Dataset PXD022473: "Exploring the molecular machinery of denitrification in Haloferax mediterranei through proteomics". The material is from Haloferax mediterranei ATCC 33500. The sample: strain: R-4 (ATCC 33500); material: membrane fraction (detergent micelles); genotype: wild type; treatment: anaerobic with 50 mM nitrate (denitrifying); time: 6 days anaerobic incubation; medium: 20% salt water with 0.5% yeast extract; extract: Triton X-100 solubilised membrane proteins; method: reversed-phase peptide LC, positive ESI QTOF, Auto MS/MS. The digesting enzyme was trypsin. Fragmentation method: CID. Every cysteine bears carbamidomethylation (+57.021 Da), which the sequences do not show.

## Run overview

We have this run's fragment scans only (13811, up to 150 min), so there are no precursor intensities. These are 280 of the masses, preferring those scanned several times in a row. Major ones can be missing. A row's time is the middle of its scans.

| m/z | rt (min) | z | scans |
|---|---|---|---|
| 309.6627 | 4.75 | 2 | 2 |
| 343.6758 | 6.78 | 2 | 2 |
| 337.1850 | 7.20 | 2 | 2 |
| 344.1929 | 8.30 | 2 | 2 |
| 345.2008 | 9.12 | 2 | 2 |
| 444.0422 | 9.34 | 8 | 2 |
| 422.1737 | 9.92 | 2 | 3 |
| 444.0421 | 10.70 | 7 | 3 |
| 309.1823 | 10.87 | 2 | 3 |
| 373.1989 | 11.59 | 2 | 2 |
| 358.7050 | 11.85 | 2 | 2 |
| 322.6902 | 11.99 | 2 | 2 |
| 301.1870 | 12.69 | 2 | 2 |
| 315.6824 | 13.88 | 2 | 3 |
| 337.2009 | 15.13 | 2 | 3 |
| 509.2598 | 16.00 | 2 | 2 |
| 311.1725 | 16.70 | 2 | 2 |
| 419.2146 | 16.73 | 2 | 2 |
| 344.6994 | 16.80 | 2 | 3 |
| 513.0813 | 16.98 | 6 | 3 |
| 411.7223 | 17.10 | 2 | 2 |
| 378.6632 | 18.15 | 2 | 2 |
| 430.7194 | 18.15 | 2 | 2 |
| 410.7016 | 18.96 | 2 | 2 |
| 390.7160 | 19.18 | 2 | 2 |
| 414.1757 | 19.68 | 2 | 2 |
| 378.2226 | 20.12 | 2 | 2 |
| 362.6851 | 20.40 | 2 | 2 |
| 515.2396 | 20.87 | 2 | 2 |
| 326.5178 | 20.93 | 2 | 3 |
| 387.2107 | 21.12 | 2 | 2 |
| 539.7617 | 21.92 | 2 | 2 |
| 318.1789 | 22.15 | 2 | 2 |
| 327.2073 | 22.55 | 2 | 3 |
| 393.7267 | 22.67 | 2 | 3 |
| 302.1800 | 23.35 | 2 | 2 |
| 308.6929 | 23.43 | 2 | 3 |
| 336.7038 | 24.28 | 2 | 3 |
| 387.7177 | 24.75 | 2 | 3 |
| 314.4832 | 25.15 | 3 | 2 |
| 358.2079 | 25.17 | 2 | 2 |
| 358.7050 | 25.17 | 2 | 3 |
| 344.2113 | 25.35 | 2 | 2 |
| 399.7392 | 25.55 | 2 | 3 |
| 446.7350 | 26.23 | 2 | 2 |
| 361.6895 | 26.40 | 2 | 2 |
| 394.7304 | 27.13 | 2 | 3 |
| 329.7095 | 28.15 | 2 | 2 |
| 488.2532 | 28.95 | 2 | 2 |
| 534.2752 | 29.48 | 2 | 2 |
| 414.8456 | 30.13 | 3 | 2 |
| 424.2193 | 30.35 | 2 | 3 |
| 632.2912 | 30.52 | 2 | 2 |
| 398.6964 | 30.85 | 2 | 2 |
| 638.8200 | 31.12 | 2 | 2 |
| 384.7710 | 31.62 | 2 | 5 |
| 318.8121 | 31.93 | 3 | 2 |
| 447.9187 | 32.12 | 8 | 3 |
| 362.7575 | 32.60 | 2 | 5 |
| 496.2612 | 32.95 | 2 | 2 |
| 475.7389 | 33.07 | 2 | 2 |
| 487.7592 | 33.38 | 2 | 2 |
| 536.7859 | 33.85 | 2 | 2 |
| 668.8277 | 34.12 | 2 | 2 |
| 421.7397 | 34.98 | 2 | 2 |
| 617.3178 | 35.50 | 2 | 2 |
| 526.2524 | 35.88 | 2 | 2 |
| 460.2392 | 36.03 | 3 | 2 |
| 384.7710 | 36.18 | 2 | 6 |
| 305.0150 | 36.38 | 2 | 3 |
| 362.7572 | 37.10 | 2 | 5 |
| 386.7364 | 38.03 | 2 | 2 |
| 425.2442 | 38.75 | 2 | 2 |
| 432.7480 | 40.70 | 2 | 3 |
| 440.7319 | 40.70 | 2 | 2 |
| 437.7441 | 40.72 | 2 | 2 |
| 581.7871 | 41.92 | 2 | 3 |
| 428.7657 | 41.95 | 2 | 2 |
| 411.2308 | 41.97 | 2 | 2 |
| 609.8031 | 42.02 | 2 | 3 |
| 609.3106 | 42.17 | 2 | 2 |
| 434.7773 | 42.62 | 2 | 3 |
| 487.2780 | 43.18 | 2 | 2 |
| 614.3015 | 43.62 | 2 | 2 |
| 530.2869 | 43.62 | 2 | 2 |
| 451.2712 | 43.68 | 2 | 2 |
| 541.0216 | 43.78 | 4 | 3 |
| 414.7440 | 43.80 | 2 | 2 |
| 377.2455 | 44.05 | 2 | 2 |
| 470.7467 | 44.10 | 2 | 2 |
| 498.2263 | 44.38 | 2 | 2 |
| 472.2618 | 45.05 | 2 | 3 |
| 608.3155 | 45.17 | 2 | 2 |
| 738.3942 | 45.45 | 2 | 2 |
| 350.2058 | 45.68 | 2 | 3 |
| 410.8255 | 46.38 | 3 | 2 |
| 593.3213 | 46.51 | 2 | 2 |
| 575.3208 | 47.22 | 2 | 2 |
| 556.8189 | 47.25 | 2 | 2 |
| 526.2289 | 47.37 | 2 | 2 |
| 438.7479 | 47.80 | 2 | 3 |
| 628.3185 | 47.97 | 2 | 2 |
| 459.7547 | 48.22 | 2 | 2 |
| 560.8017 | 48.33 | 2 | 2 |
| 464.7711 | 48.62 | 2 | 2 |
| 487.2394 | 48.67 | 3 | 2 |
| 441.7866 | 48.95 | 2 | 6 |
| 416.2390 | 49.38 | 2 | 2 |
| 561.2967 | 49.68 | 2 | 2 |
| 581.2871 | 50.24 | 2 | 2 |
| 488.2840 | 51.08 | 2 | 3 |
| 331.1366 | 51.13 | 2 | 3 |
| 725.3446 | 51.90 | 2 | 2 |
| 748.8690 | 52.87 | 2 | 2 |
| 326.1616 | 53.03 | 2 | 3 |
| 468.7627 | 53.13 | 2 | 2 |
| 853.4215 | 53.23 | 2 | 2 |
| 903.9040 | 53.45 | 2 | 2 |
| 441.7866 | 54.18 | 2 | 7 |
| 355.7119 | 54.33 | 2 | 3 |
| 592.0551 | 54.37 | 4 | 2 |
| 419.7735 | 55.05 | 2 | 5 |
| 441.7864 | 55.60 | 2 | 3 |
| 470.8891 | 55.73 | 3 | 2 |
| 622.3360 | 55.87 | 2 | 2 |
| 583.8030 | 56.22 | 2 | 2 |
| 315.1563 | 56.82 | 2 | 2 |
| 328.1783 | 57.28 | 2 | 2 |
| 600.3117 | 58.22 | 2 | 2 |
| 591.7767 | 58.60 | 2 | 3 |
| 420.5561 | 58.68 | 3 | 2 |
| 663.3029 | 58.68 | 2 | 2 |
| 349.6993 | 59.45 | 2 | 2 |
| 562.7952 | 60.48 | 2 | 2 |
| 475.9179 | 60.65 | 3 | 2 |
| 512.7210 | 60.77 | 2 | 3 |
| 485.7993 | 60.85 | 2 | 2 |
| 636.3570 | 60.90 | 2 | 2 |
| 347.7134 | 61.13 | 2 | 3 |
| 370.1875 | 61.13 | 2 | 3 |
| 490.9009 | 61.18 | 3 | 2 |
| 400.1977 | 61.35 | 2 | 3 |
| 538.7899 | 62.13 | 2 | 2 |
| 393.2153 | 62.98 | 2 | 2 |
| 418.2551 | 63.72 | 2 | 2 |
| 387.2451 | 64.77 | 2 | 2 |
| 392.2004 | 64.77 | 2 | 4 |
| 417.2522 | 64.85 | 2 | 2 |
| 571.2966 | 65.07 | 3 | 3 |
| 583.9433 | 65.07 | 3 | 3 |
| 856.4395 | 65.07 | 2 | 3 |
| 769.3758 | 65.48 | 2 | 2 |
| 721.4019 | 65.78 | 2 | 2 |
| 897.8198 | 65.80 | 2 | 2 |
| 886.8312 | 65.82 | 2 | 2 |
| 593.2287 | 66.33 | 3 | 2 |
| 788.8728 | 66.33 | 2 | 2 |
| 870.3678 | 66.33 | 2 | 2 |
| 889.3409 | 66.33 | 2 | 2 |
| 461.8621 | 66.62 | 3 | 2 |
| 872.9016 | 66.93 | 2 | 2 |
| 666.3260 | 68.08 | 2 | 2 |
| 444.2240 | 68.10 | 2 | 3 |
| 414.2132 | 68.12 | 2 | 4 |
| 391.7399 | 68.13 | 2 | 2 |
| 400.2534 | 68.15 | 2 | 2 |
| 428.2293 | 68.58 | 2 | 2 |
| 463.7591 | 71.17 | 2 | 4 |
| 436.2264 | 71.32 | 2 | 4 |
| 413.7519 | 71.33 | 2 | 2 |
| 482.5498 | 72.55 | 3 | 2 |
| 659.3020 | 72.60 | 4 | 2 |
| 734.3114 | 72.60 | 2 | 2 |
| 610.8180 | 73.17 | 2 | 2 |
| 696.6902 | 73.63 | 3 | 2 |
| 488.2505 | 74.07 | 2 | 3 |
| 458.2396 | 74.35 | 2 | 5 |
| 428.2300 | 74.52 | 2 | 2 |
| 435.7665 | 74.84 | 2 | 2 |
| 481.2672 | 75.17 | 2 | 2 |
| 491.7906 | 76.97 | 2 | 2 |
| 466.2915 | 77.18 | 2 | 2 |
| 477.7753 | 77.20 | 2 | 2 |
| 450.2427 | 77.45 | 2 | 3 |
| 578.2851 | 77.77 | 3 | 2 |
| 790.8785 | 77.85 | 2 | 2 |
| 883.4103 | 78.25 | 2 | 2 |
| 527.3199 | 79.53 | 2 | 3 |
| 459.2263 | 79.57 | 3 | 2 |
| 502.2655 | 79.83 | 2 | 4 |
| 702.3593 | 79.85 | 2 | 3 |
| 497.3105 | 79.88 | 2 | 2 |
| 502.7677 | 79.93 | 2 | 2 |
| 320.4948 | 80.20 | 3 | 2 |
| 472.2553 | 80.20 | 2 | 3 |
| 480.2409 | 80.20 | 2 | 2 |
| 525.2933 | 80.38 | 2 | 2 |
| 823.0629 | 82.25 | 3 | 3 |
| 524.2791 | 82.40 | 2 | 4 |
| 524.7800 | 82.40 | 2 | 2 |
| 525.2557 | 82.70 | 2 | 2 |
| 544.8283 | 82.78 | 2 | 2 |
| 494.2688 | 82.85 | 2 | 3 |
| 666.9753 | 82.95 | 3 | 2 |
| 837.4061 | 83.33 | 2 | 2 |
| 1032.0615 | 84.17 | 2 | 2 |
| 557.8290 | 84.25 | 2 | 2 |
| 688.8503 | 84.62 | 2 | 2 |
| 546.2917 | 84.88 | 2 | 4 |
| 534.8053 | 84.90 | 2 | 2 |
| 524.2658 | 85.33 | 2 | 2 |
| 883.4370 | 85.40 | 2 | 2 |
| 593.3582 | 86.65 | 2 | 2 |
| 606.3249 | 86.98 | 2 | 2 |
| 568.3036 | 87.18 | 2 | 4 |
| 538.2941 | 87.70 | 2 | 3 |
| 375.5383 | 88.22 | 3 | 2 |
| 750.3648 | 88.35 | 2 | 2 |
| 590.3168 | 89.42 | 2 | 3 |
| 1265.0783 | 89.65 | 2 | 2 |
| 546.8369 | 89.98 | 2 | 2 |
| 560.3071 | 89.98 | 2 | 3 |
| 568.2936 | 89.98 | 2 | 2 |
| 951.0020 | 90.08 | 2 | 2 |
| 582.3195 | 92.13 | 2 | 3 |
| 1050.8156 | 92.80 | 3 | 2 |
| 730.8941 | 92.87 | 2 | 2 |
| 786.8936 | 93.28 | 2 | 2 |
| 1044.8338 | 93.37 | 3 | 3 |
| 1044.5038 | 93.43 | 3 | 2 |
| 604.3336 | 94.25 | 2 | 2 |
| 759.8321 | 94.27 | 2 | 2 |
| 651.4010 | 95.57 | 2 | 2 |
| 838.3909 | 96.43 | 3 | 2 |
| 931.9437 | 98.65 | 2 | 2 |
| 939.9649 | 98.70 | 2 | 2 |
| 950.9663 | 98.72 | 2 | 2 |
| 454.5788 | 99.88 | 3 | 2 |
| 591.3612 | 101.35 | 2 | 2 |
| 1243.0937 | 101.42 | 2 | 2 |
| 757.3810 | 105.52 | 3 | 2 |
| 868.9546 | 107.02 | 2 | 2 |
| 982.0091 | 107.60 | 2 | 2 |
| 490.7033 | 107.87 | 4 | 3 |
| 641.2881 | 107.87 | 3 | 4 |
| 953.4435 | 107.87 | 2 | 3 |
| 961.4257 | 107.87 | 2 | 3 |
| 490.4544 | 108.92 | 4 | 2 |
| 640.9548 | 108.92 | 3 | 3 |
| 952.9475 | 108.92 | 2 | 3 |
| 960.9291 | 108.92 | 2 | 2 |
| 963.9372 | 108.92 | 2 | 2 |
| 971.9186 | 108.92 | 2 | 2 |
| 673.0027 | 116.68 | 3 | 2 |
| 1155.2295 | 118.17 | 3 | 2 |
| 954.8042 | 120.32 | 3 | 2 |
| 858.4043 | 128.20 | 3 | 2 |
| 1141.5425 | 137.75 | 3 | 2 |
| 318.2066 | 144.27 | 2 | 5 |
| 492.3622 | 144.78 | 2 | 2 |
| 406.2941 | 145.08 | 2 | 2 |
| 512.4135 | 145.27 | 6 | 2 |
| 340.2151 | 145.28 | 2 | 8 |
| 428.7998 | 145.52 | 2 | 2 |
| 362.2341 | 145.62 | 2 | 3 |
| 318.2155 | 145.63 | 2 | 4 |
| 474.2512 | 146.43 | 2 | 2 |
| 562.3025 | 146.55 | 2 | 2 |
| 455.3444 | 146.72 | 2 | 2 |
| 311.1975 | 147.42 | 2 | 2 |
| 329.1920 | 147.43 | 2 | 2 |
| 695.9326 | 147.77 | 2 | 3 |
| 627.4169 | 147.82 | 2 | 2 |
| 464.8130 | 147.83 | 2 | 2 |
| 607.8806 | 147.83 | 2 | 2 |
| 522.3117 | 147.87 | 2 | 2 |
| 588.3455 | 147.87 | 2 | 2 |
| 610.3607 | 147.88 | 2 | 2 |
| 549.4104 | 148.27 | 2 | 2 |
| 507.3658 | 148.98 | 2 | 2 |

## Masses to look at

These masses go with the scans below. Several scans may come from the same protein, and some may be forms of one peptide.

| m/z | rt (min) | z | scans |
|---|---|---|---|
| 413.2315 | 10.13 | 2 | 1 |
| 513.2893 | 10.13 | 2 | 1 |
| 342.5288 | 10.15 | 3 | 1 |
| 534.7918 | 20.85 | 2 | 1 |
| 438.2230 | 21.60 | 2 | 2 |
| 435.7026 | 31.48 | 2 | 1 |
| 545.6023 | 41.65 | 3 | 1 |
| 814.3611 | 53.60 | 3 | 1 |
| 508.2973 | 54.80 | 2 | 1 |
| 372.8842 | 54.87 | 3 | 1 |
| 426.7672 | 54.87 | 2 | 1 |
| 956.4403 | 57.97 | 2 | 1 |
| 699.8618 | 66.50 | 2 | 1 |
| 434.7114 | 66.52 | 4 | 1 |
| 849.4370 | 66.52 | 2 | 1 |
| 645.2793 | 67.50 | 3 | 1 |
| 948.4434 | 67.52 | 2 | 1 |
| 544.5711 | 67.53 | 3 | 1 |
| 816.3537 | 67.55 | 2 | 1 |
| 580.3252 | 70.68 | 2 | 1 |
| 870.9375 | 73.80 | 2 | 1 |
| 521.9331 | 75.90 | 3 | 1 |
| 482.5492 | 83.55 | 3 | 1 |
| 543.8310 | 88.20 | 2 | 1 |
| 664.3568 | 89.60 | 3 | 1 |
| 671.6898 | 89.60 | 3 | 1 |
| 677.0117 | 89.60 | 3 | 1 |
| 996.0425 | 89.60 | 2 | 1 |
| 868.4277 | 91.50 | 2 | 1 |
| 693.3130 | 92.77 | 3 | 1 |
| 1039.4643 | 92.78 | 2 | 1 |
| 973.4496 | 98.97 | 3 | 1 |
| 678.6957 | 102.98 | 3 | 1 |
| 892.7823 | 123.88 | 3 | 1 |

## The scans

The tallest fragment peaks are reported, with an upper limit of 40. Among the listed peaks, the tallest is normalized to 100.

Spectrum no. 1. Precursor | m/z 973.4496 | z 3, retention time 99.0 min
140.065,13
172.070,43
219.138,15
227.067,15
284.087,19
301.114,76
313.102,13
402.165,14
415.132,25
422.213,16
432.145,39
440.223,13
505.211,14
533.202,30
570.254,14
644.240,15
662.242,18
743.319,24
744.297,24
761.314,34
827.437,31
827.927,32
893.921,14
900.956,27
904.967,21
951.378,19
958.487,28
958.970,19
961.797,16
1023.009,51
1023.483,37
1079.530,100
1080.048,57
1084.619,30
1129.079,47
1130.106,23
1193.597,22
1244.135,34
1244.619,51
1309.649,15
Labelled peaks: b2 (172.070), b3-NH3 (284.087), b3 (301.114), b4-NH3 (415.132), a5 (505.211), b5 (533.202), b6-H2O (644.240), b6 (662.242), b7-NH3 (744.297), b7 (761.314), y16++ (900.956), y19++ (1079.530), y20++ (1129.079), y21++ (1193.597), y23++ (1309.649)
Match: GNEMTEVIEDFPELDDPKTGNPLMAR (60%)
From: A-type ATP synthase subunit A (atpA, I3R1D1), if the peptide is right

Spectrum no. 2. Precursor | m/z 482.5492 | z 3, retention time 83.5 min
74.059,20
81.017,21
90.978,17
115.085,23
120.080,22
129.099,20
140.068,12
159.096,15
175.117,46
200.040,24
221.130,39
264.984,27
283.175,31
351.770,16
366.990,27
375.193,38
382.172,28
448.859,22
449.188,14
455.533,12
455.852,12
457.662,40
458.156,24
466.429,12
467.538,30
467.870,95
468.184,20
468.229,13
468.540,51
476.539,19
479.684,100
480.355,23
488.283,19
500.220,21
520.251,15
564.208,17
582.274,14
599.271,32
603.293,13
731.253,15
Labelled peaks: a1 (74.059), Imm-F (120.080), y1 (175.117), a2 (221.130), y3 (375.193), p-H2O+++ (476.539), y4 (488.283), y10++ (599.271)
Match: TFWALDADLAER, carrying a calcium ion in place of two protons (+37.947 Da) at an undetermined site (40%)
From: A-type ATP synthase subunit A (atpA, I3R1D1), if the peptide is right

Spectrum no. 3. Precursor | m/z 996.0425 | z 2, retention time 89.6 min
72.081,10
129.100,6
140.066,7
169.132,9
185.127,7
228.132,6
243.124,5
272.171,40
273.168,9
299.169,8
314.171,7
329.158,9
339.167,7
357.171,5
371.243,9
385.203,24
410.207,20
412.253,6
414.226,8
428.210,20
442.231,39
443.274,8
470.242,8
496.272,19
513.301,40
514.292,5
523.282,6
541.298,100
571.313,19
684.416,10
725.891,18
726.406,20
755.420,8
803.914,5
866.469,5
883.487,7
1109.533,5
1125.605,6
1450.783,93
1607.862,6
Labelled peaks: Imm-V (72.081), b2 (185.127), internal AGV (228.132), y2 (272.171), b3 (314.171), y3 (371.243), b4 (385.203), b5 (442.231), a6 (513.301), b6-H2O (523.282), b6 (541.298), y5 (571.313), y6 (684.416), y13++ (725.891), b9 (866.469), y8 (883.487), y10 (1125.605), y13 (1450.783)
Match: ALEAGVPVEEIQAIEAVPR (99%)
From: A-type ATP synthase subunit A (atpA, I3R1D1)

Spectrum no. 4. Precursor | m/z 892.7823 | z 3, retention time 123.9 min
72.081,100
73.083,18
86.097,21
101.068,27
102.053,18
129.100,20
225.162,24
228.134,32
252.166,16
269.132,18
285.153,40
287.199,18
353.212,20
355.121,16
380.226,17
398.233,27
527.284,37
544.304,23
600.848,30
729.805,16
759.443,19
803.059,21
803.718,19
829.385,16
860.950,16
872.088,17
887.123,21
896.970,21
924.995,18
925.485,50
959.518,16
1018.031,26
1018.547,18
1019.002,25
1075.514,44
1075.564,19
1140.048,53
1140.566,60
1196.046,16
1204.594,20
Labelled peaks: Imm-V (72.081), Imm-V iso1 (73.083), Imm-L/I (86.097), internal VQ (228.134), y6++ (380.226), b4 (398.233), b5 (527.284), y9++ (544.304), y10++ (600.848), y6 (759.443), y14++ (860.950), p-NH3+++ (887.123), y16++ (924.995), y8 (959.518), y17++ (1018.031), y19++ (1140.048)
Match: IGVQEDWGAYIEDLKAEITEQLR (90%)
From: A-type ATP synthase subunit A (atpA, I3R1D1)

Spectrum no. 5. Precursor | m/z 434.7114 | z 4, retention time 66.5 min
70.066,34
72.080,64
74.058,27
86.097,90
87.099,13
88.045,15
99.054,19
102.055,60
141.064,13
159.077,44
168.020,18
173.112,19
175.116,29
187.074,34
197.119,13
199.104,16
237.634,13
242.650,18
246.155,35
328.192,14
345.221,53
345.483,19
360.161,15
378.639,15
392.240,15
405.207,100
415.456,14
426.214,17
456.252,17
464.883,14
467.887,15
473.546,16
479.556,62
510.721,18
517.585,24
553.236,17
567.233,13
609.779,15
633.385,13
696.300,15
Labelled peaks: Imm-P (70.066), Imm-V (72.080), Imm-T (74.058), Imm-L/I (86.097), Imm-L/I iso1 (87.099), Imm-E (102.055), a2 (159.077), y3++ (173.112), y1 (175.116), b2 (187.074), y4++ (237.634), y2 (246.155), y3-NH3 (328.192), y3 (345.221), y7-H2O++ (392.240), y4-H2O (456.252)
Match: DALPEDQQLTLEVAR plus a calcium ion in place of two protons (+37.947 Da), site not determined (40%)
From: A-type ATP synthase subunit A (atpA, I3R1D1), if the peptide is right

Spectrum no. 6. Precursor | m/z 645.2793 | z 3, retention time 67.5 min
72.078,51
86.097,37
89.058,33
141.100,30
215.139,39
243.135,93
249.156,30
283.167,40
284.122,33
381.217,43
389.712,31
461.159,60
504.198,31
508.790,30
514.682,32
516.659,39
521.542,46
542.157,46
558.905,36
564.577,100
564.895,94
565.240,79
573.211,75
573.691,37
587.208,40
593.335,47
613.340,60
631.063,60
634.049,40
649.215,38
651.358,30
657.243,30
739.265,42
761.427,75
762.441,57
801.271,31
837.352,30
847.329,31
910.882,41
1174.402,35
Labelled peaks: Imm-L/I (86.097), a2 (215.139), b2 (243.135), y7++ (381.217), y5 (593.335), y7 (761.427), y15-H2O++ (837.352), y16++ (910.882)
Match: LEEMPGEEGYPAYLAAR, carrying a calcium ion in place of two protons (+37.947 Da) at an undetermined site (40%)
From: A-type ATP synthase subunit A (atpA, I3R1D1), if the peptide is right

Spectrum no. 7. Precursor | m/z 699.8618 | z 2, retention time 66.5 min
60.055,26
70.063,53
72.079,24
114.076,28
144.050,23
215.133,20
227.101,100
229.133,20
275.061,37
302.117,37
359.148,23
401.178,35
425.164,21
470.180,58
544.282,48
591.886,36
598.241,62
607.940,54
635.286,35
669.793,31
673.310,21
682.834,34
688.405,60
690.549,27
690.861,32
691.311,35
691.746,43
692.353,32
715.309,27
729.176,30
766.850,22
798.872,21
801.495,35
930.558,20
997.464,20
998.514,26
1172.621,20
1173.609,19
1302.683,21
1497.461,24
Labelled peaks: Imm-P (70.063), Imm-V (72.079), b2 (227.101), y2-NH3 (229.133), b4 (470.180), b5 (598.241), y6 (688.405), p-H2O++ (690.861), y7 (801.495), y10 (1172.621)
Match: PEDQQLTLEVAR (35%)
From: A-type ATP synthase subunit A (atpA, I3R1D1), if the peptide is right

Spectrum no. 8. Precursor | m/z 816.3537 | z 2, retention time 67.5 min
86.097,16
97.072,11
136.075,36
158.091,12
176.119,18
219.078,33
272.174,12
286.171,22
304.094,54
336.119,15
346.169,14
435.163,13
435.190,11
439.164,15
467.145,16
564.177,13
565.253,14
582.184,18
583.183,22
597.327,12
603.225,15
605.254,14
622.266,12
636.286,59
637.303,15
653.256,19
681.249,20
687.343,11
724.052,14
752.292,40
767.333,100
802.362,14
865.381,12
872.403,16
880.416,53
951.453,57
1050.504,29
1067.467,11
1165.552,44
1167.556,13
Labelled peaks: Imm-L/I (86.097), Imm-Y (136.075), y1-NH3 (158.091), a2 (219.078), b3 (304.094), internal GYD (336.119), y3-NH3 (346.169), b5-H2O (564.177), y5 (565.253), b5 (582.184), y6 (636.286), a6 (653.256), b6 (681.249), b7 (752.292), y7 (767.333), b8 (865.381), y8 (880.416), y9 (951.453), b10 (1067.467), y11 (1165.552)
Match: DMGYDVALMADSTSR (99%)
From: A-type ATP synthase subunit A (atpA, I3R1D1)

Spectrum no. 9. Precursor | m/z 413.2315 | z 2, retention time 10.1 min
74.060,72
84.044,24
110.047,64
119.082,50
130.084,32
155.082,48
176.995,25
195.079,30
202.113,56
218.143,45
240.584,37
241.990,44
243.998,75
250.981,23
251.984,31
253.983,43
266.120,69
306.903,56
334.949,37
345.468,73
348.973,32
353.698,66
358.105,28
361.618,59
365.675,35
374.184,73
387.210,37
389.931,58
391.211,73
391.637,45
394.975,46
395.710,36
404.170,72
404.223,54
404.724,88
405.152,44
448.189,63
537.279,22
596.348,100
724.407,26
Labelled peaks: a1 (74.060), Imm-Q-NH3 (84.044), y1-NH3 (130.084), p-H2O++ (404.223), p-NH3++ (404.724), y5 (596.348), y6 (724.407)
Match: TQHQLAK (35%)
From: A-type ATP synthase subunit A (atpA, I3R1D1), if the peptide is right

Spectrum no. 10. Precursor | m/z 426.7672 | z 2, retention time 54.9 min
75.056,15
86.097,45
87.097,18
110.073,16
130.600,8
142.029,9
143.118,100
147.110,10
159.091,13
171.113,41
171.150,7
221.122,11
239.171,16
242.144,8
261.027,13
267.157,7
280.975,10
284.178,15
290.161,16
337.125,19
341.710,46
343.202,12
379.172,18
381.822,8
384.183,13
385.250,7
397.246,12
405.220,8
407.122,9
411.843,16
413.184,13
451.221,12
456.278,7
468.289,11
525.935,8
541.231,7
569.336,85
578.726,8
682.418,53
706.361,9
Labelled peaks: Imm-L/I (86.097), Imm-H (110.073), a2 (143.118), y1 (147.110), b2 (171.113), y6++ (341.710), b4 (385.250), y3 (397.246), b5 (456.278), y4 (468.289), y5 (569.336), y6 (682.418)
Match: GILTAIHK (95%)
From: A-type ATP synthase subunit A (atpA, I3R1D1)

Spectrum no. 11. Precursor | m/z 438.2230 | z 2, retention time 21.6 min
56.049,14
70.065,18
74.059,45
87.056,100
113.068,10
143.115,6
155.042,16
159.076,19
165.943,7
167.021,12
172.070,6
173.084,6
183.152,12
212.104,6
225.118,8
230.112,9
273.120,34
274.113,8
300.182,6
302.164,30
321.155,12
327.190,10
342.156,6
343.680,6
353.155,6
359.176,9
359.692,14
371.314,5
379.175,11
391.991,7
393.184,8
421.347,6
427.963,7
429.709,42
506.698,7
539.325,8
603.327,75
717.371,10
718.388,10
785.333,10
Labelled peaks: Imm-P (70.065), a1 (74.059), Imm-N (87.056), b2 (159.076), internal GN (172.070), internal NP (212.104), b3 (273.120), y5++ (302.164), p-NH3++ (429.709), y5-CH4SO (539.325), y5 (603.327), y6 (717.371)
Match: TGNPLM[Oxidation]AR (90%)
From: A-type ATP synthase subunit A (atpA, I3R1D1)

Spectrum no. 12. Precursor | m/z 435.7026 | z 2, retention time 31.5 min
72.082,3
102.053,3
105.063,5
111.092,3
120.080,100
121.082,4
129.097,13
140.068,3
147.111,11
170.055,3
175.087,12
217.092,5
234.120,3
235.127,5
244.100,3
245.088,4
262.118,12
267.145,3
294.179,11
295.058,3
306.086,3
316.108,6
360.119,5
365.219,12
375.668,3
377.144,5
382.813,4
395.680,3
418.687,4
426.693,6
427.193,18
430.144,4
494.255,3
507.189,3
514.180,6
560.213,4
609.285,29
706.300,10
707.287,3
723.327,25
Labelled peaks: Imm-E (102.053), Imm-F (120.080), Imm-F iso1 (121.082), y1 (147.111), a2 (234.120), b2-NH3 (245.088), b2 (262.118), y2 (294.179), b3-NH3 (360.119), y3 (365.219), b3 (377.144), p-H2O++ (426.693), p-NH3++ (427.193), y4 (494.255), y5 (609.285), y6-NH3 (706.300), y6 (723.327)
Match: FNDEAFK (99%)
From: A-type ATP synthase subunit A (atpA, I3R1D1)

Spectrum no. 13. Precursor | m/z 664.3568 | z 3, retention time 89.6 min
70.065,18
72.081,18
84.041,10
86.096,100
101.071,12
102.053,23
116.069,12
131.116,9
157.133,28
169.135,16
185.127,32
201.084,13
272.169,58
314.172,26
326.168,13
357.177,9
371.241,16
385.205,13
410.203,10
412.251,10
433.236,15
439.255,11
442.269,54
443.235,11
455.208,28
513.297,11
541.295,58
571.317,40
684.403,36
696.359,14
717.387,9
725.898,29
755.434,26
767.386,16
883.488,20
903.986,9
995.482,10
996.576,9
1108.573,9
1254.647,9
The same neutral mass as scan 3, at another charge and at about the same time. The peaks in common include scan 3's b4, b6, y2, y3, y5, y6, y8 and y13++.
Labelled peaks: Imm-P (70.065), Imm-V (72.081), Imm-L/I (86.096), Imm-Q (101.071), Imm-E (102.053), a2 (157.133), b2 (185.127), internal EA (201.084), y2 (272.169), b3 (314.172), internal PVE (326.168), internal EAGV (357.177), y3 (371.241), b4 (385.205), y4 (442.269), internal PVEE (455.208), a6 (513.297), b6 (541.295), y5 (571.317), y6 (684.403), y13-NH3++ (717.387), y13++ (725.898), y7 (755.434), y8 (883.488), y17++ (903.986), b10 (995.482), y9 (996.576), b11 (1108.573), y11 (1254.647)
Match: ALEAGVPVEEIQAIEAVPR (90%)
From: A-type ATP synthase subunit A (atpA, I3R1D1)

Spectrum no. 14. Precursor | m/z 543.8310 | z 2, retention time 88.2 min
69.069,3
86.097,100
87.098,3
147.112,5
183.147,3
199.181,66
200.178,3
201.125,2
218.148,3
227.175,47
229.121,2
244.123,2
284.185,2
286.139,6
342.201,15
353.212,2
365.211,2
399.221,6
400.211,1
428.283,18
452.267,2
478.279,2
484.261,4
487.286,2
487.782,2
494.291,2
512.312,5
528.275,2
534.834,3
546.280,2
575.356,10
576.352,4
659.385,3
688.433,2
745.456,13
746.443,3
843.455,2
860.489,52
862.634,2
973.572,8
Labelled peaks: Imm-L/I (86.097), y1 (147.112), a2 (199.181), y2-NH3 (201.125), y2 (218.148), b2 (227.175), internal LDG (286.139), b3 (342.201), b4 (399.221), y4 (428.283), y9-H2O++ (478.279), y9++ (487.286), b5-H2O (494.291), b5 (512.312), p-H2O++ (534.834), y5 (575.356), b6 (659.385), y6 (688.433), y7 (745.456), y8-NH3 (843.455), y8 (860.489), y9 (973.572)
Match: ILDGLFPIAK (99%)
From: A-type ATP synthase subunit A (atpA, I3R1D1)

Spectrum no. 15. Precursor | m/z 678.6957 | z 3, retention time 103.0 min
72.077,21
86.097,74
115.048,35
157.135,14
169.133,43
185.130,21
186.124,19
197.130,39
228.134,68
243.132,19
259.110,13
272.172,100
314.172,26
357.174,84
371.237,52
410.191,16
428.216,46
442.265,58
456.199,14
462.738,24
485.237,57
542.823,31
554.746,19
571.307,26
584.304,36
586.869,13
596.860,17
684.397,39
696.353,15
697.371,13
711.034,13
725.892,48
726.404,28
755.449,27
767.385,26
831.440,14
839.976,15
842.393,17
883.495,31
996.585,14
Compared with scan 3, this peptide measures about 42.99 Da heavier. Shared peaks include that scan's y2, y3, y8 and y13++. Moved by the same mass: scan 3's b3 to 357.174, b5 to 485.237, b6 to 584.304.
Labelled peaks: Imm-L/I (86.097), b1 (115.048), internal AI-CO (157.135), internal VP-CO (169.133), internal AI (185.130), y3++ (186.124), internal VP (197.130), b2 (228.134), internal LE (243.132), y2 (272.172), internal LEA (314.172), b3 (357.174), y3 (371.237), b4 (428.216), b5 (485.237), b6 (584.304), y6 (684.397), internal PVEEIQ (696.353), y13++ (725.892), y7 (755.449), y8 (883.495), y9 (996.585)
Match: [Carbamyl]-ALEAGVPVEEIQAIEAVPR (90%)
From: A-type ATP synthase subunit A (atpA, I3R1D1)

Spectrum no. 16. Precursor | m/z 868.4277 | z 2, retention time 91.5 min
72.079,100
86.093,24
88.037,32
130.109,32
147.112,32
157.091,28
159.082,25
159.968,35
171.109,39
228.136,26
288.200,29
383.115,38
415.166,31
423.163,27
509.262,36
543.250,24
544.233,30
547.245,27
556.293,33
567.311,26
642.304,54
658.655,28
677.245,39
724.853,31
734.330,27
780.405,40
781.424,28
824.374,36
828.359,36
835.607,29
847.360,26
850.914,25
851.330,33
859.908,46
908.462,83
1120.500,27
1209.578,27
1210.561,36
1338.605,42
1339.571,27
Labelled peaks: Imm-V (72.079), Imm-L/I (86.093), Imm-D (88.037), y1 (147.112), b2 (171.109), b5-H2O (509.262), b6 (642.304), y6 (780.405), p-NH3++ (859.908), y8 (908.462), y10 (1209.578), y11 (1338.605)
Match: IGVQEDWGAYIEDLK (90%)
From: A-type ATP synthase subunit A (atpA, I3R1D1)

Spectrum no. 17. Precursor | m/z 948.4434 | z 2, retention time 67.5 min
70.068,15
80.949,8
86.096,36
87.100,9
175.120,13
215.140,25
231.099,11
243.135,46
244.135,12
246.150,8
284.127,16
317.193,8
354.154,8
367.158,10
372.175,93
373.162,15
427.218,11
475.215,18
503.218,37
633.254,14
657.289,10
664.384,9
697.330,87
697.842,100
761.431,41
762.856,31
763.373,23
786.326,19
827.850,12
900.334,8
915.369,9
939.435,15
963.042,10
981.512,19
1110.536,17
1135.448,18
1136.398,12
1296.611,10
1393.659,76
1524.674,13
Labelled peaks: Imm-L/I (86.096), Imm-L/I iso1 (87.100), y1 (175.120), a2 (215.140), b2 (243.135), y3 (317.193), b3 (372.175), b4 (503.218), b6 (657.289), y6 (664.384), y13++ (697.330), y7 (761.431), y14++ (762.856), b7 (786.326), b8 (915.369), p-H2O++ (939.435), y9 (981.512), y10 (1110.536), b10 (1135.448), y12 (1296.611), y13 (1393.659)
Match: LEEMPGEEGYPAYLAAR (99%)
From: A-type ATP synthase subunit A (atpA, I3R1D1)

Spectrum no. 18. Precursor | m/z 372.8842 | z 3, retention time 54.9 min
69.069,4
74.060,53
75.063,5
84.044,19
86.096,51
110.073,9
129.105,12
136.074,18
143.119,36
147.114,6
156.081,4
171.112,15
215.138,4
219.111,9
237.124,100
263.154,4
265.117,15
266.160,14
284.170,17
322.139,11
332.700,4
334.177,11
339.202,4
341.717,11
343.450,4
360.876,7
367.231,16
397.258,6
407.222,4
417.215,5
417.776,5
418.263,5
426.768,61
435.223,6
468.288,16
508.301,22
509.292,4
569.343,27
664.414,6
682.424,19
Against scan 10, this peptide measures about 264.11 Da heavier. Shared peaks include that scan's y1, y4, y5, y6 and y6++. Shifted by that mass: that scan's b2 to 435.223 (b4 here).
Labelled peaks: y1++ (74.060), Imm-L/I (86.096), Imm-H (110.073), Imm-Y (136.074), internal GI-CO (143.119), y1 (147.114), internal GI (171.112), internal LT (215.138), a2 (237.124), b2 (265.117), y2-H2O (266.160), y2 (284.170), b3 (322.139), internal YGI (334.177), y9+++ (339.202), y6++ (341.717), y3 (397.258), b4-H2O (417.215), y8-NH3++ (418.263), y8++ (426.768), b4 (435.223), y4 (468.288), y9++ (508.301), y5 (569.343), y6-H2O (664.414), y6 (682.424)
Match: TYGILTAIHK (99%)
From: A-type ATP synthase subunit A (atpA, I3R1D1)

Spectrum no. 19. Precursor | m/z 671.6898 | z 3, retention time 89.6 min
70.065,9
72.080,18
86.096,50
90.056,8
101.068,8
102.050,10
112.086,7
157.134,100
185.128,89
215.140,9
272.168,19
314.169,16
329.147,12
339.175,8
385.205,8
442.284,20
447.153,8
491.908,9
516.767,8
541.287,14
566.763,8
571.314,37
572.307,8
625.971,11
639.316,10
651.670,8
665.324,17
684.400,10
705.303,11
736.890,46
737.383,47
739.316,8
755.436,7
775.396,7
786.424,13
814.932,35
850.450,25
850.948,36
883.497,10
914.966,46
Against scan 3, the neutral mass is about 21.98 Da heavier. The peaks in common include that scan's b2, b3, b4, y2, y5, y6 and y8. Moved by the same mass, divided by the ion's charge: scan 3's y13++ to 736.890.
Labelled peaks: Imm-P (70.065), Imm-V (72.080), Imm-L/I (86.096), Imm-R-NH3 (112.086), a2 (157.134), b2 (185.128), y2 (272.168), b3 (314.169), b4 (385.205), y4 (442.284), y5 (571.314), y6 (684.400), y13++ (736.890), y7 (755.436), y14++ (786.424), y15++ (814.932), y16++ (850.450), y16++ iso1 (850.948), y8 (883.497), y17++ (914.966)
Match: ALEAGVPVEEIQAIEAVPR with a sodium ion in place of a proton (+21.982 Da) (unlocalised) (90%)
From: A-type ATP synthase subunit A (atpA, I3R1D1)

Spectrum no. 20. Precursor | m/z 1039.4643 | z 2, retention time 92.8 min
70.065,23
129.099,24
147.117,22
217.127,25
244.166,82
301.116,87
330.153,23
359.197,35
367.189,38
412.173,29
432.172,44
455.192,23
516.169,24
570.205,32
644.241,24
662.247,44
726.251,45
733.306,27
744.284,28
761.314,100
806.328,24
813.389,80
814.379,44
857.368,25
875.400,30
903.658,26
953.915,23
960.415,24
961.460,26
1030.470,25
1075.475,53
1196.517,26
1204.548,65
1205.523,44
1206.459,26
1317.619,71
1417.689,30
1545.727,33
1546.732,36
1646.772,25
Labelled peaks: Imm-P (70.065), y2 (244.166), b3 (301.116), y3 (359.197), b5-NH3 (516.169), b6-H2O (644.241), b6 (662.247), b7-NH3 (744.284), b7 (761.314), y7 (813.389), b8-NH3 (857.368), p-H2O++ (1030.470), y9 (1075.475), y10 (1204.548), y11 (1317.619), y13 (1545.727), y13 iso1 (1546.732), y14 (1646.772)
Match: GNEMTEVIEDFPELDDPK (99%)
From: A-type ATP synthase subunit A (atpA, I3R1D1)

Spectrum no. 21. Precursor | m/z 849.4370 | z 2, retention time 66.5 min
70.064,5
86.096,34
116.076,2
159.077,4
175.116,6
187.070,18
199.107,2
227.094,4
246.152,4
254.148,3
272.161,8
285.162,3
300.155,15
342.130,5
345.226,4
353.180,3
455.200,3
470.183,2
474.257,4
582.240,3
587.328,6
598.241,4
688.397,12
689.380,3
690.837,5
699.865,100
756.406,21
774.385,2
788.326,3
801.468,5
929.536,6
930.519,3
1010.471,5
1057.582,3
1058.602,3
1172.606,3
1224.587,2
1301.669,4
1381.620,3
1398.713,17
Labelled peaks: Imm-P (70.064), Imm-L/I (86.096), a2 (159.077), y1 (175.116), b2 (187.070), y2 (246.152), a3 (272.161), b3 (300.155), y3 (345.226), internal PEDQ (470.183), y4 (474.257), internal PEDQQ (598.241), y6 (688.397), y12++ (699.865), y13++ (756.406), y7 (801.468), y8 (929.536), b9 (1010.471), y9 (1057.582), y10 (1172.606), b11 (1224.587), y11 (1301.669), y12 (1398.713)
Match: DALPEDQQLTLEVAR (99%)
From: A-type ATP synthase subunit A (atpA, I3R1D1)

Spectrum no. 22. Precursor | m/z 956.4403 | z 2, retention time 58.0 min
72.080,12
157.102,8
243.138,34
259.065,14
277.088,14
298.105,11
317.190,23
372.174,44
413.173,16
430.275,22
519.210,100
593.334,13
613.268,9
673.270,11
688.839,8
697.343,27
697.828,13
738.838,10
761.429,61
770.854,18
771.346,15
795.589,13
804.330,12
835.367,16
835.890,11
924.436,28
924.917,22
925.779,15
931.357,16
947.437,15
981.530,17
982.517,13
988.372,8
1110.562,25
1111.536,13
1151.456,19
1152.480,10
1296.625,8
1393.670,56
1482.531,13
Compared with scan 17, the neutral mass is about 15.99 Da heavier. The peaks in common include scan 17's b2, b3, y3, y7, y9, y12, y13 and y13++. Shifted by that mass, divided by the ion's charge: that scan's b4 to 519.210, b8 to 931.357, b10 to 1151.456, y14++ to 770.854.
Labelled peaks: b2 (243.138), y3 (317.190), b3 (372.174), y4 (430.275), b4 (519.210), y5 (593.334), y13-NH3++ (688.839), y13++ (697.343), y7 (761.429), y14++ (770.854), y15++ (835.367), p-CH4SO++ (924.436), b8 (931.357), p-H2O++ (947.437), y9 (981.530), y10 (1110.562), b10 (1151.456), y12 (1296.625), y13 (1393.670)
Match: LEEM[Oxidation]PGEEGYPAYLAAR (99%)
From: A-type ATP synthase subunit A (atpA, I3R1D1)

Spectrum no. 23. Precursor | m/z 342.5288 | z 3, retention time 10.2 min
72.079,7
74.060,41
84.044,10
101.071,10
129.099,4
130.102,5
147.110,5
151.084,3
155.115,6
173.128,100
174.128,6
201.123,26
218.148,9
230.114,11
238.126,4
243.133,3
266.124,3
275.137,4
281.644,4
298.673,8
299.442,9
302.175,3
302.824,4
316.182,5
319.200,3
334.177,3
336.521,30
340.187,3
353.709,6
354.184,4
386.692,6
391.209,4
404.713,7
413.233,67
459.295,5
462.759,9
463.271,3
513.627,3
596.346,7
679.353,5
Labelled peaks: Imm-V (72.079), y1++ (74.060), Imm-Q-NH3 (84.044), Imm-Q (101.071), y1 (147.110), a2 (173.128), b2 (201.123), y2 (218.148), internal TQ (230.114), internal QH-CO (238.126), internal QH (266.124), b5-H2O++ (275.137), y5++ (298.673), b3 (302.175), p-H2O+++ (336.521), b7++ (404.713), y7++ (413.233), y4 (459.295), y8++ (462.759), y5 (596.346)
Match: TVTQHQLAK (99%)
From: A-type ATP synthase subunit A (atpA, I3R1D1)

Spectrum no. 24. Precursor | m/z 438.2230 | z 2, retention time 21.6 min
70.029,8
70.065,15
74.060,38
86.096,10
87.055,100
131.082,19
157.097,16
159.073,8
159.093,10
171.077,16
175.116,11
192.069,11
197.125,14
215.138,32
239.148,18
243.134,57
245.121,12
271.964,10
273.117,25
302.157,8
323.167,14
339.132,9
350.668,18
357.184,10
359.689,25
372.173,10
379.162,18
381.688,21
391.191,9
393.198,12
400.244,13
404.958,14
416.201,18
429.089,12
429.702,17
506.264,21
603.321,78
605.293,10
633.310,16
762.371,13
Labelled peaks: Imm-P (70.065), a1 (74.060), Imm-L/I (86.096), Imm-N (87.055), a2 (131.082), y1 (175.116), a3 (245.121), b3 (273.117), y3 (393.198), p-NH3++ (429.702), y5 (603.321)
Match: TGNPLM[Oxidation]AR (80%)
From: A-type ATP synthase subunit A (atpA, I3R1D1), if the peptide is right

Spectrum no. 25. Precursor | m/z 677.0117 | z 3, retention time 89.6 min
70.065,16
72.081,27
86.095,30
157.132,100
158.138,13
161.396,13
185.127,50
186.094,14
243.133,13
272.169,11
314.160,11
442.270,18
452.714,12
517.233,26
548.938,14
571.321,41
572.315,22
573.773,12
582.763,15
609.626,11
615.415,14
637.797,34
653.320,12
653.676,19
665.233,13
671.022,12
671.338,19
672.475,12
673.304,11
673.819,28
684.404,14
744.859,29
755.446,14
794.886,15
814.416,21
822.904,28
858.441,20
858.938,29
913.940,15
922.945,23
Compared with scan 3, the neutral mass is about 37.94 Da heavier. Recurring here: scan 3's b2, y2, y5 and y6. Shifted by that mass, divided by the ion's charge: scan 3's y13++ to 744.859.
Labelled peaks: Imm-P (70.065), Imm-V (72.081), Imm-L/I (86.095), a2 (157.132), b2 (185.127), internal LE (243.133), y2 (272.169), y4 (442.270), y5 (571.321), y11-H2O++ (637.797), p-H2O+++ (671.022), p-NH3+++ (671.338), y6 (684.404), y13++ (744.859), y7 (755.446), y15-NH3++ (814.416), y15++ (822.904), y16++ (858.441), y16++ iso1 (858.938), y17-H2O++ (913.940), y17++ (922.945)
Match: ALEAGVPVEEIQAIEAVPR with a calcium ion in place of two protons (+37.947 Da) (unlocalised) (90%)
From: A-type ATP synthase subunit A (atpA, I3R1D1)

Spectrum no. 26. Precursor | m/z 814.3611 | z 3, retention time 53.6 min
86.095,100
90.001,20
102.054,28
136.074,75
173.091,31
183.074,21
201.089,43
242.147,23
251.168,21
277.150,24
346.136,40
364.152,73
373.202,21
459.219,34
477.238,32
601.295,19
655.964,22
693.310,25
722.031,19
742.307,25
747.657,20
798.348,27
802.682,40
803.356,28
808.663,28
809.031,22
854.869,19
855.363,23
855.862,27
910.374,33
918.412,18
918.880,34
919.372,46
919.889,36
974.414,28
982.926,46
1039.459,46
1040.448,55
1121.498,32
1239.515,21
Labelled peaks: Imm-L/I (86.095), a1 (102.054), Imm-Y (136.074), a2 (173.091), b2-H2O (183.074), b2 (201.089), b3-H2O (346.136), b3 (364.152), y3 (373.202), b4-H2O (459.219), b4 (477.238), y17+++ (693.310), y14++ (854.869), y15-NH3++ (910.374), y15++ (918.880), y16-NH3++ (974.414), y16++ (982.926), y17++ (1039.459), y10 (1239.515)
Match: EAYLQQNAFHPTDTYCEPEK (90%)
From: A-type ATP synthase subunit A (atpA, I3R1D1)

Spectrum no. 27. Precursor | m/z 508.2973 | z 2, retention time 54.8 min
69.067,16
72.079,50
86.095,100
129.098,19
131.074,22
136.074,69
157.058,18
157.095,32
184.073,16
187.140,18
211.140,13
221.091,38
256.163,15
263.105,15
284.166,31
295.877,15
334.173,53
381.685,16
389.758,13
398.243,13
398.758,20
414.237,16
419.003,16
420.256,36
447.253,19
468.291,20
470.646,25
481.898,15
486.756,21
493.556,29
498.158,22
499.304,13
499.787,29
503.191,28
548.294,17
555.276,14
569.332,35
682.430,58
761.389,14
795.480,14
Against scan 18, this peptide measures about 101.05 Da lighter. Shared peaks include that scan's y2, y4, y5 and y6. Shifted by that mass: scan 18's b3 to 221.091 (b2 here), b4 to 334.173 (b3 here).
Labelled peaks: Imm-L/I (86.095), Imm-Y (136.074), b2 (221.091), y2 (284.166), b3 (334.173), b4 (447.253), y4 (468.291), p-H2O++ (499.304), p-NH3++ (499.787), b5 (548.294), y5 (569.332), y6 (682.430)
Match: YGILTAIHK (95%)
From: A-type ATP synthase subunit A (atpA, I3R1D1)

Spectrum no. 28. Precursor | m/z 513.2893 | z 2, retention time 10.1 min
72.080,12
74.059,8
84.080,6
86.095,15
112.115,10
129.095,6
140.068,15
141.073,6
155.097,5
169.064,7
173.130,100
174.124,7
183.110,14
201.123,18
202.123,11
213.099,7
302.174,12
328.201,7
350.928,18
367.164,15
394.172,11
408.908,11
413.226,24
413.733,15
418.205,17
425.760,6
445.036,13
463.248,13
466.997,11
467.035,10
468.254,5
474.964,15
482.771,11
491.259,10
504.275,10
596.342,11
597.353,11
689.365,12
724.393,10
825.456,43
The same neutral mass as scan 23, at another charge and at about the same time. Shared peaks include that scan's b2, b3, y5 and y7++.
Labelled peaks: Imm-V (72.080), a1 (74.059), Imm-K-NH3 (84.080), Imm-L/I (86.095), a2 (173.130), b2-H2O (183.110), b2 (201.123), b3 (302.174), y7++ (413.226), y5 (596.342), y7 (825.456)
Match: TVTQHQLAK (70%)
From: A-type ATP synthase subunit A (atpA, I3R1D1), if the peptide is right

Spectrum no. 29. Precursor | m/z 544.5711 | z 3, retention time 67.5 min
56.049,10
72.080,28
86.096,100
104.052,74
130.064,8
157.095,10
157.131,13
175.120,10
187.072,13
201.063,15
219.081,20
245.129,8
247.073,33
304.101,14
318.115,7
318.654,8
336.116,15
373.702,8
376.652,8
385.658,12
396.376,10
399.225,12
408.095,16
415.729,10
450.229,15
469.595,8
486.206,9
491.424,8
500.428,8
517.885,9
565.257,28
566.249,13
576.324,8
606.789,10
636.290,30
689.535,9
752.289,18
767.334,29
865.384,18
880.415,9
The same neutral mass as scan 8, at another charge and at about the same time. Shared peaks include that scan's b3, b7, b8, y5, y6, y7 and y8.
Labelled peaks: Imm-V (72.080), Imm-L/I (86.096), Imm-M (104.052), y1 (175.120), internal AD (187.072), a2 (219.081), y2-NH3 (245.129), b2 (247.073), b3 (304.101), y6++ (318.654), internal GYD (336.116), internal DVAL (399.225), y4 (450.229), y5 (565.257), y6 (636.290), b7 (752.289), y7 (767.334), b8 (865.384), y8 (880.415)
Match: DMGYDVALMADSTSR (99%)
From: A-type ATP synthase subunit A (atpA, I3R1D1)

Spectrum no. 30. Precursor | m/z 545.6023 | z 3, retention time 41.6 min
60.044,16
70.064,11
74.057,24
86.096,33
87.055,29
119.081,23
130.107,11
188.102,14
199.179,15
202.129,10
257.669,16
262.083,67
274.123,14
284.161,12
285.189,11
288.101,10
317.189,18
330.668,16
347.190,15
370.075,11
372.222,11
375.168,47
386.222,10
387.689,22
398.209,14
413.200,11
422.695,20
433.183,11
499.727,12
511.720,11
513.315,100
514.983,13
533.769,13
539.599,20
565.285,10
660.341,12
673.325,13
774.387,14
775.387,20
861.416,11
Labelled peaks: Imm-S (60.044), Imm-P (70.064), Imm-L/I (86.096), Imm-N (87.055), b2 (262.083), y3 (317.189), b3 (375.168), y8-NH3++ (422.695), y5 (513.315), p-H2O+++ (539.599), y11-H2O++ (565.285), y6 (660.341), b6 (673.325), b7 (774.387), b8 (861.416)
Match: TCLIANTSNM[Oxidation]PVAAR (99%)
From: A-type ATP synthase subunit A (atpA, I3R1D1)

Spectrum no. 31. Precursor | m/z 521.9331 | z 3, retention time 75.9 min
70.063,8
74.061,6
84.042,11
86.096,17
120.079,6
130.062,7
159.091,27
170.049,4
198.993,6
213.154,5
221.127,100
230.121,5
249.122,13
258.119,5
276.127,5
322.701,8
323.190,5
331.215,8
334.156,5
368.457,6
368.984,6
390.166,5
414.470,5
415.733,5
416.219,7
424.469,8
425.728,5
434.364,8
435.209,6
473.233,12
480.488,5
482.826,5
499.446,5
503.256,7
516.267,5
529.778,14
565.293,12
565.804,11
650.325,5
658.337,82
Labelled peaks: a1 (74.061), Imm-L/I (86.096), Imm-F (120.079), Imm-W (159.091), a2 (221.127), b2 (249.122), y5++ (322.701), y2 (331.215), internal FW (334.156), y7++ (415.733), b3 (435.209), y8++ (473.233), p-NH3+++ (516.267), y9++ (529.778), y10++ (565.293), y11++ (658.337)
Match: TFWALDADLAERR (99%)
From: A-type ATP synthase subunit A (atpA, I3R1D1)

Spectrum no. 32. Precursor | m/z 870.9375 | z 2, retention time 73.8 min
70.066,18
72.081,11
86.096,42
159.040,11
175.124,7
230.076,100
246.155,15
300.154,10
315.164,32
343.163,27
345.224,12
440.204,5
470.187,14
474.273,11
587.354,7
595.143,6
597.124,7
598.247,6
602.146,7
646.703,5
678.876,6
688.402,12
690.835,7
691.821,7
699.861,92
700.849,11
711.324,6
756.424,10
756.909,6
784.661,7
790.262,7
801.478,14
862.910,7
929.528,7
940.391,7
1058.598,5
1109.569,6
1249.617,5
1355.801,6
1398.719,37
Against scan 21, this peptide measures about 43.00 Da heavier. Shared peaks include scan 21's y2, y3, y6, y7, y8, y12 and y12++. Shifted by that mass: that scan's b2 to 230.076, b3 to 343.163.
Labelled peaks: Imm-P (70.066), Imm-V (72.081), Imm-L/I (86.096), b1 (159.040), b2 (230.076), y2 (246.155), internal EVA (300.154), a3 (315.164), b3 (343.163), y3 (345.224), internal PEDQ (470.187), y4 (474.273), y5 (587.354), internal PEDQQ (598.247), y6 (688.402), y12++ (699.861), internal PEDQQL (711.324), y7 (801.478), y8 (929.528), b8 (940.391), b11-H2O (1249.617), y12 (1398.719)
Match: [Carbamyl]-DALPEDQQLTLEVAR (90%)
From: A-type ATP synthase subunit A (atpA, I3R1D1)

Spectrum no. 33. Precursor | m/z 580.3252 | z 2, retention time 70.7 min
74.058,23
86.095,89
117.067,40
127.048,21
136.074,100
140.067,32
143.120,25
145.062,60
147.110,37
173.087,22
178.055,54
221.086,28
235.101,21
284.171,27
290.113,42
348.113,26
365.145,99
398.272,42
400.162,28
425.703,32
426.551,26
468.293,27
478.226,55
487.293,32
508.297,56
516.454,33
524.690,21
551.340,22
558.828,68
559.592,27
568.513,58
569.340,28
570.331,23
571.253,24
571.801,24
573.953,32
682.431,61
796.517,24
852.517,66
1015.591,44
Relative to scan 18, this peptide measures about 43.01 Da heavier. Shared peaks include that scan's y1, y2, y4, y5, y6 and y9++. Moved by the same mass: that scan's b3 to 365.145, b4 to 478.226.
Labelled peaks: Imm-L/I (86.095), a1 (117.067), Imm-Y (136.074), b1 (145.062), y1 (147.110), y2 (284.171), b2-H2O (290.113), b3 (365.145), y4 (468.293), b4 (478.226), y9++ (508.297), y5-H2O (551.340), y5 (569.340), y6 (682.431), y8 (852.517), y9 (1015.591)
Match: [Carbamyl]-TYGILTAIHK (90%)
From: A-type ATP synthase subunit A (atpA, I3R1D1)

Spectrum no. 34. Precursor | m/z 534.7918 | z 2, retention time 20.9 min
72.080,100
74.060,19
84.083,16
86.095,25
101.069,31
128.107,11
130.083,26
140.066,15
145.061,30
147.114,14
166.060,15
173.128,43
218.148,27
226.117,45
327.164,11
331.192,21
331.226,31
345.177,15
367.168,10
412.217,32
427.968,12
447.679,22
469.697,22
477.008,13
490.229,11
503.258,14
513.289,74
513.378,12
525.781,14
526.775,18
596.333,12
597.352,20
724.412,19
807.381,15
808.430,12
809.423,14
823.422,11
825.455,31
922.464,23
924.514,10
Compared with scan 23, the neutral mass is about 43.00 Da heavier. Shared peaks include scan 23's y1 and y2. Moved by the same mass: that scan's b3 to 345.177.
Labelled peaks: Imm-V (72.080), Imm-T (74.060), Imm-L/I (86.095), b1 (145.061), y1 (147.114), y2 (218.148), b2-H2O (226.117), b3-H2O (327.164), b3 (345.177), p-H2O++ (525.781), y6 (724.412), y7-NH3 (808.430), y7 (825.455), b8 (922.464), y8 (924.514)
Match: [Carbamyl]-TVTQHQLAK (90%)
From: A-type ATP synthase subunit A (atpA, I3R1D1)

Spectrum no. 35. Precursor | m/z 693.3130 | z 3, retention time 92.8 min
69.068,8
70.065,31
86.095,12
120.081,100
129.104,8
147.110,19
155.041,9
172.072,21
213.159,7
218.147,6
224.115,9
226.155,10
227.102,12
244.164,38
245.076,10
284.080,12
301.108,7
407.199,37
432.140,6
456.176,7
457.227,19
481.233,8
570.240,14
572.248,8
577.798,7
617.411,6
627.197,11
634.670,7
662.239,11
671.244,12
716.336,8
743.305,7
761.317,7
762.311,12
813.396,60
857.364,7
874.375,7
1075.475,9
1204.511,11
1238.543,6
The same neutral mass as scan 20, at another charge and at about the same time. Shared peaks include scan 20's b3, b6, b7, y2, y7 and y9.
Labelled peaks: Imm-P (70.065), Imm-L/I (86.095), Imm-F (120.081), y1 (147.110), b2-NH3 (155.041), b2 (172.072), internal VI (213.159), y2-H2O (226.155), internal PE (227.102), y2 (244.164), internal ED (245.076), b3-NH3 (284.080), b3 (301.108), y7++ (407.199), internal VIED (457.227), b6 (662.239), y6 (716.336), b7-H2O (743.305), b7 (761.317), y7 (813.396), b8-NH3 (857.364), b8 (874.375), y9 (1075.475), y10 (1204.511)
Match: GNEMTEVIEDFPELDDPK (90%)
From: A-type ATP synthase subunit A (atpA, I3R1D1)

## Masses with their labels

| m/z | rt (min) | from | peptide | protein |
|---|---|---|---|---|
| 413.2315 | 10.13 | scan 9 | TQHQLAK (only a guess) | atpA, if the peptide is right |
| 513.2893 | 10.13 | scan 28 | TVTQHQLAK (uncertain) | atpA, if the peptide is right |
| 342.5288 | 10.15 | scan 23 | TVTQHQLAK | atpA |
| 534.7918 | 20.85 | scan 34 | [Carbamyl]-TVTQHQLAK | atpA |
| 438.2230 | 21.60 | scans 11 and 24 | TGNPLM[Oxidation]AR | atpA |
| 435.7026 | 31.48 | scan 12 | FNDEAFK | atpA |
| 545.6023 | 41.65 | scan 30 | TCLIANTSNM[Oxidation]PVAAR | atpA |
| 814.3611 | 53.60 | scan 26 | EAYLQQNAFHPTDTYCEPEK | atpA |
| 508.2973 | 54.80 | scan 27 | YGILTAIHK | atpA |
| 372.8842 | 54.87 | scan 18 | TYGILTAIHK | atpA |
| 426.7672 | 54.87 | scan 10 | GILTAIHK | atpA |
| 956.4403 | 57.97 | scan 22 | LEEM[Oxidation]PGEEGYPAYLAAR | atpA |
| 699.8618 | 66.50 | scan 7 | PEDQQLTLEVAR (only a guess) | atpA, if the peptide is right |
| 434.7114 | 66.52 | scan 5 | DALPEDQQLTLEVAR with a calcium ion in place of two protons (+37.947 Da); the site is not settled (only a guess) | atpA, if the peptide is right |
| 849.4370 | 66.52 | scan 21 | DALPEDQQLTLEVAR | atpA |
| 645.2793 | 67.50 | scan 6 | LEEMPGEEGYPAYLAAR with a calcium ion in place of two protons (+37.947 Da); the site is not settled (only a guess) | atpA, if the peptide is right |
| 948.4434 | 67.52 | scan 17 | LEEMPGEEGYPAYLAAR | atpA |
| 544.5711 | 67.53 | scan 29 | DMGYDVALMADSTSR | atpA |
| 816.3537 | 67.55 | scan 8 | DMGYDVALMADSTSR | atpA |
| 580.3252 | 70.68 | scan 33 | [Carbamyl]-TYGILTAIHK | atpA |
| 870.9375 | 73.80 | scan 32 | [Carbamyl]-DALPEDQQLTLEVAR | atpA |
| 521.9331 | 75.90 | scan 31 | TFWALDADLAERR | atpA |
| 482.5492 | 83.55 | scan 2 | TFWALDADLAER + a calcium ion in place of two protons (+37.947 Da) (site open) (only a guess) | atpA, if the peptide is right |
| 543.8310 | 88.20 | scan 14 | ILDGLFPIAK | atpA |
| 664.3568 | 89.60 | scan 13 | ALEAGVPVEEIQAIEAVPR | atpA |
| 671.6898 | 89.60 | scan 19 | ALEAGVPVEEIQAIEAVPR with a sodium ion in place of a proton (+21.982 Da) (unlocalised) | atpA |
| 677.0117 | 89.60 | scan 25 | ALEAGVPVEEIQAIEAVPR with a calcium ion in place of two protons (+37.947 Da) (unlocalised) | atpA |
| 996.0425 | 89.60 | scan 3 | ALEAGVPVEEIQAIEAVPR | atpA |
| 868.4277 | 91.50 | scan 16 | IGVQEDWGAYIEDLK | atpA |
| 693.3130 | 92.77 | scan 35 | GNEMTEVIEDFPELDDPK | atpA |
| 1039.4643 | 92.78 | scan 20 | GNEMTEVIEDFPELDDPK | atpA |
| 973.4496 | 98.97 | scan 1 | GNEMTEVIEDFPELDDPKTGNPLMAR (uncertain) | atpA, if the peptide is right |
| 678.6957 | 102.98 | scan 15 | [Carbamyl]-ALEAGVPVEEIQAIEAVPR | atpA |
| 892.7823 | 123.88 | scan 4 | IGVQEDWGAYIEDLKAEITEQLR | atpA |

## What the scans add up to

- Scans 3, 4, 8, 10, 11, 12, 13, 14, 15, 16, 17, 18, 19, 20, 21, 22, 23, 25, 26, 27, 29, 30, 31, 32, 33, 34 and 35: 17 peptides of A-type ATP synthase subunit A (atpA, I3R1D1). These scans cover residues 221-230, 245-253, 269-309, 325-339, 351-367, 415-427, 484-498, 502-557 and 561-583 of its 586 residues. Scans 1, 2, 5, 6, 7, 9, 24 and 28 may belong here too.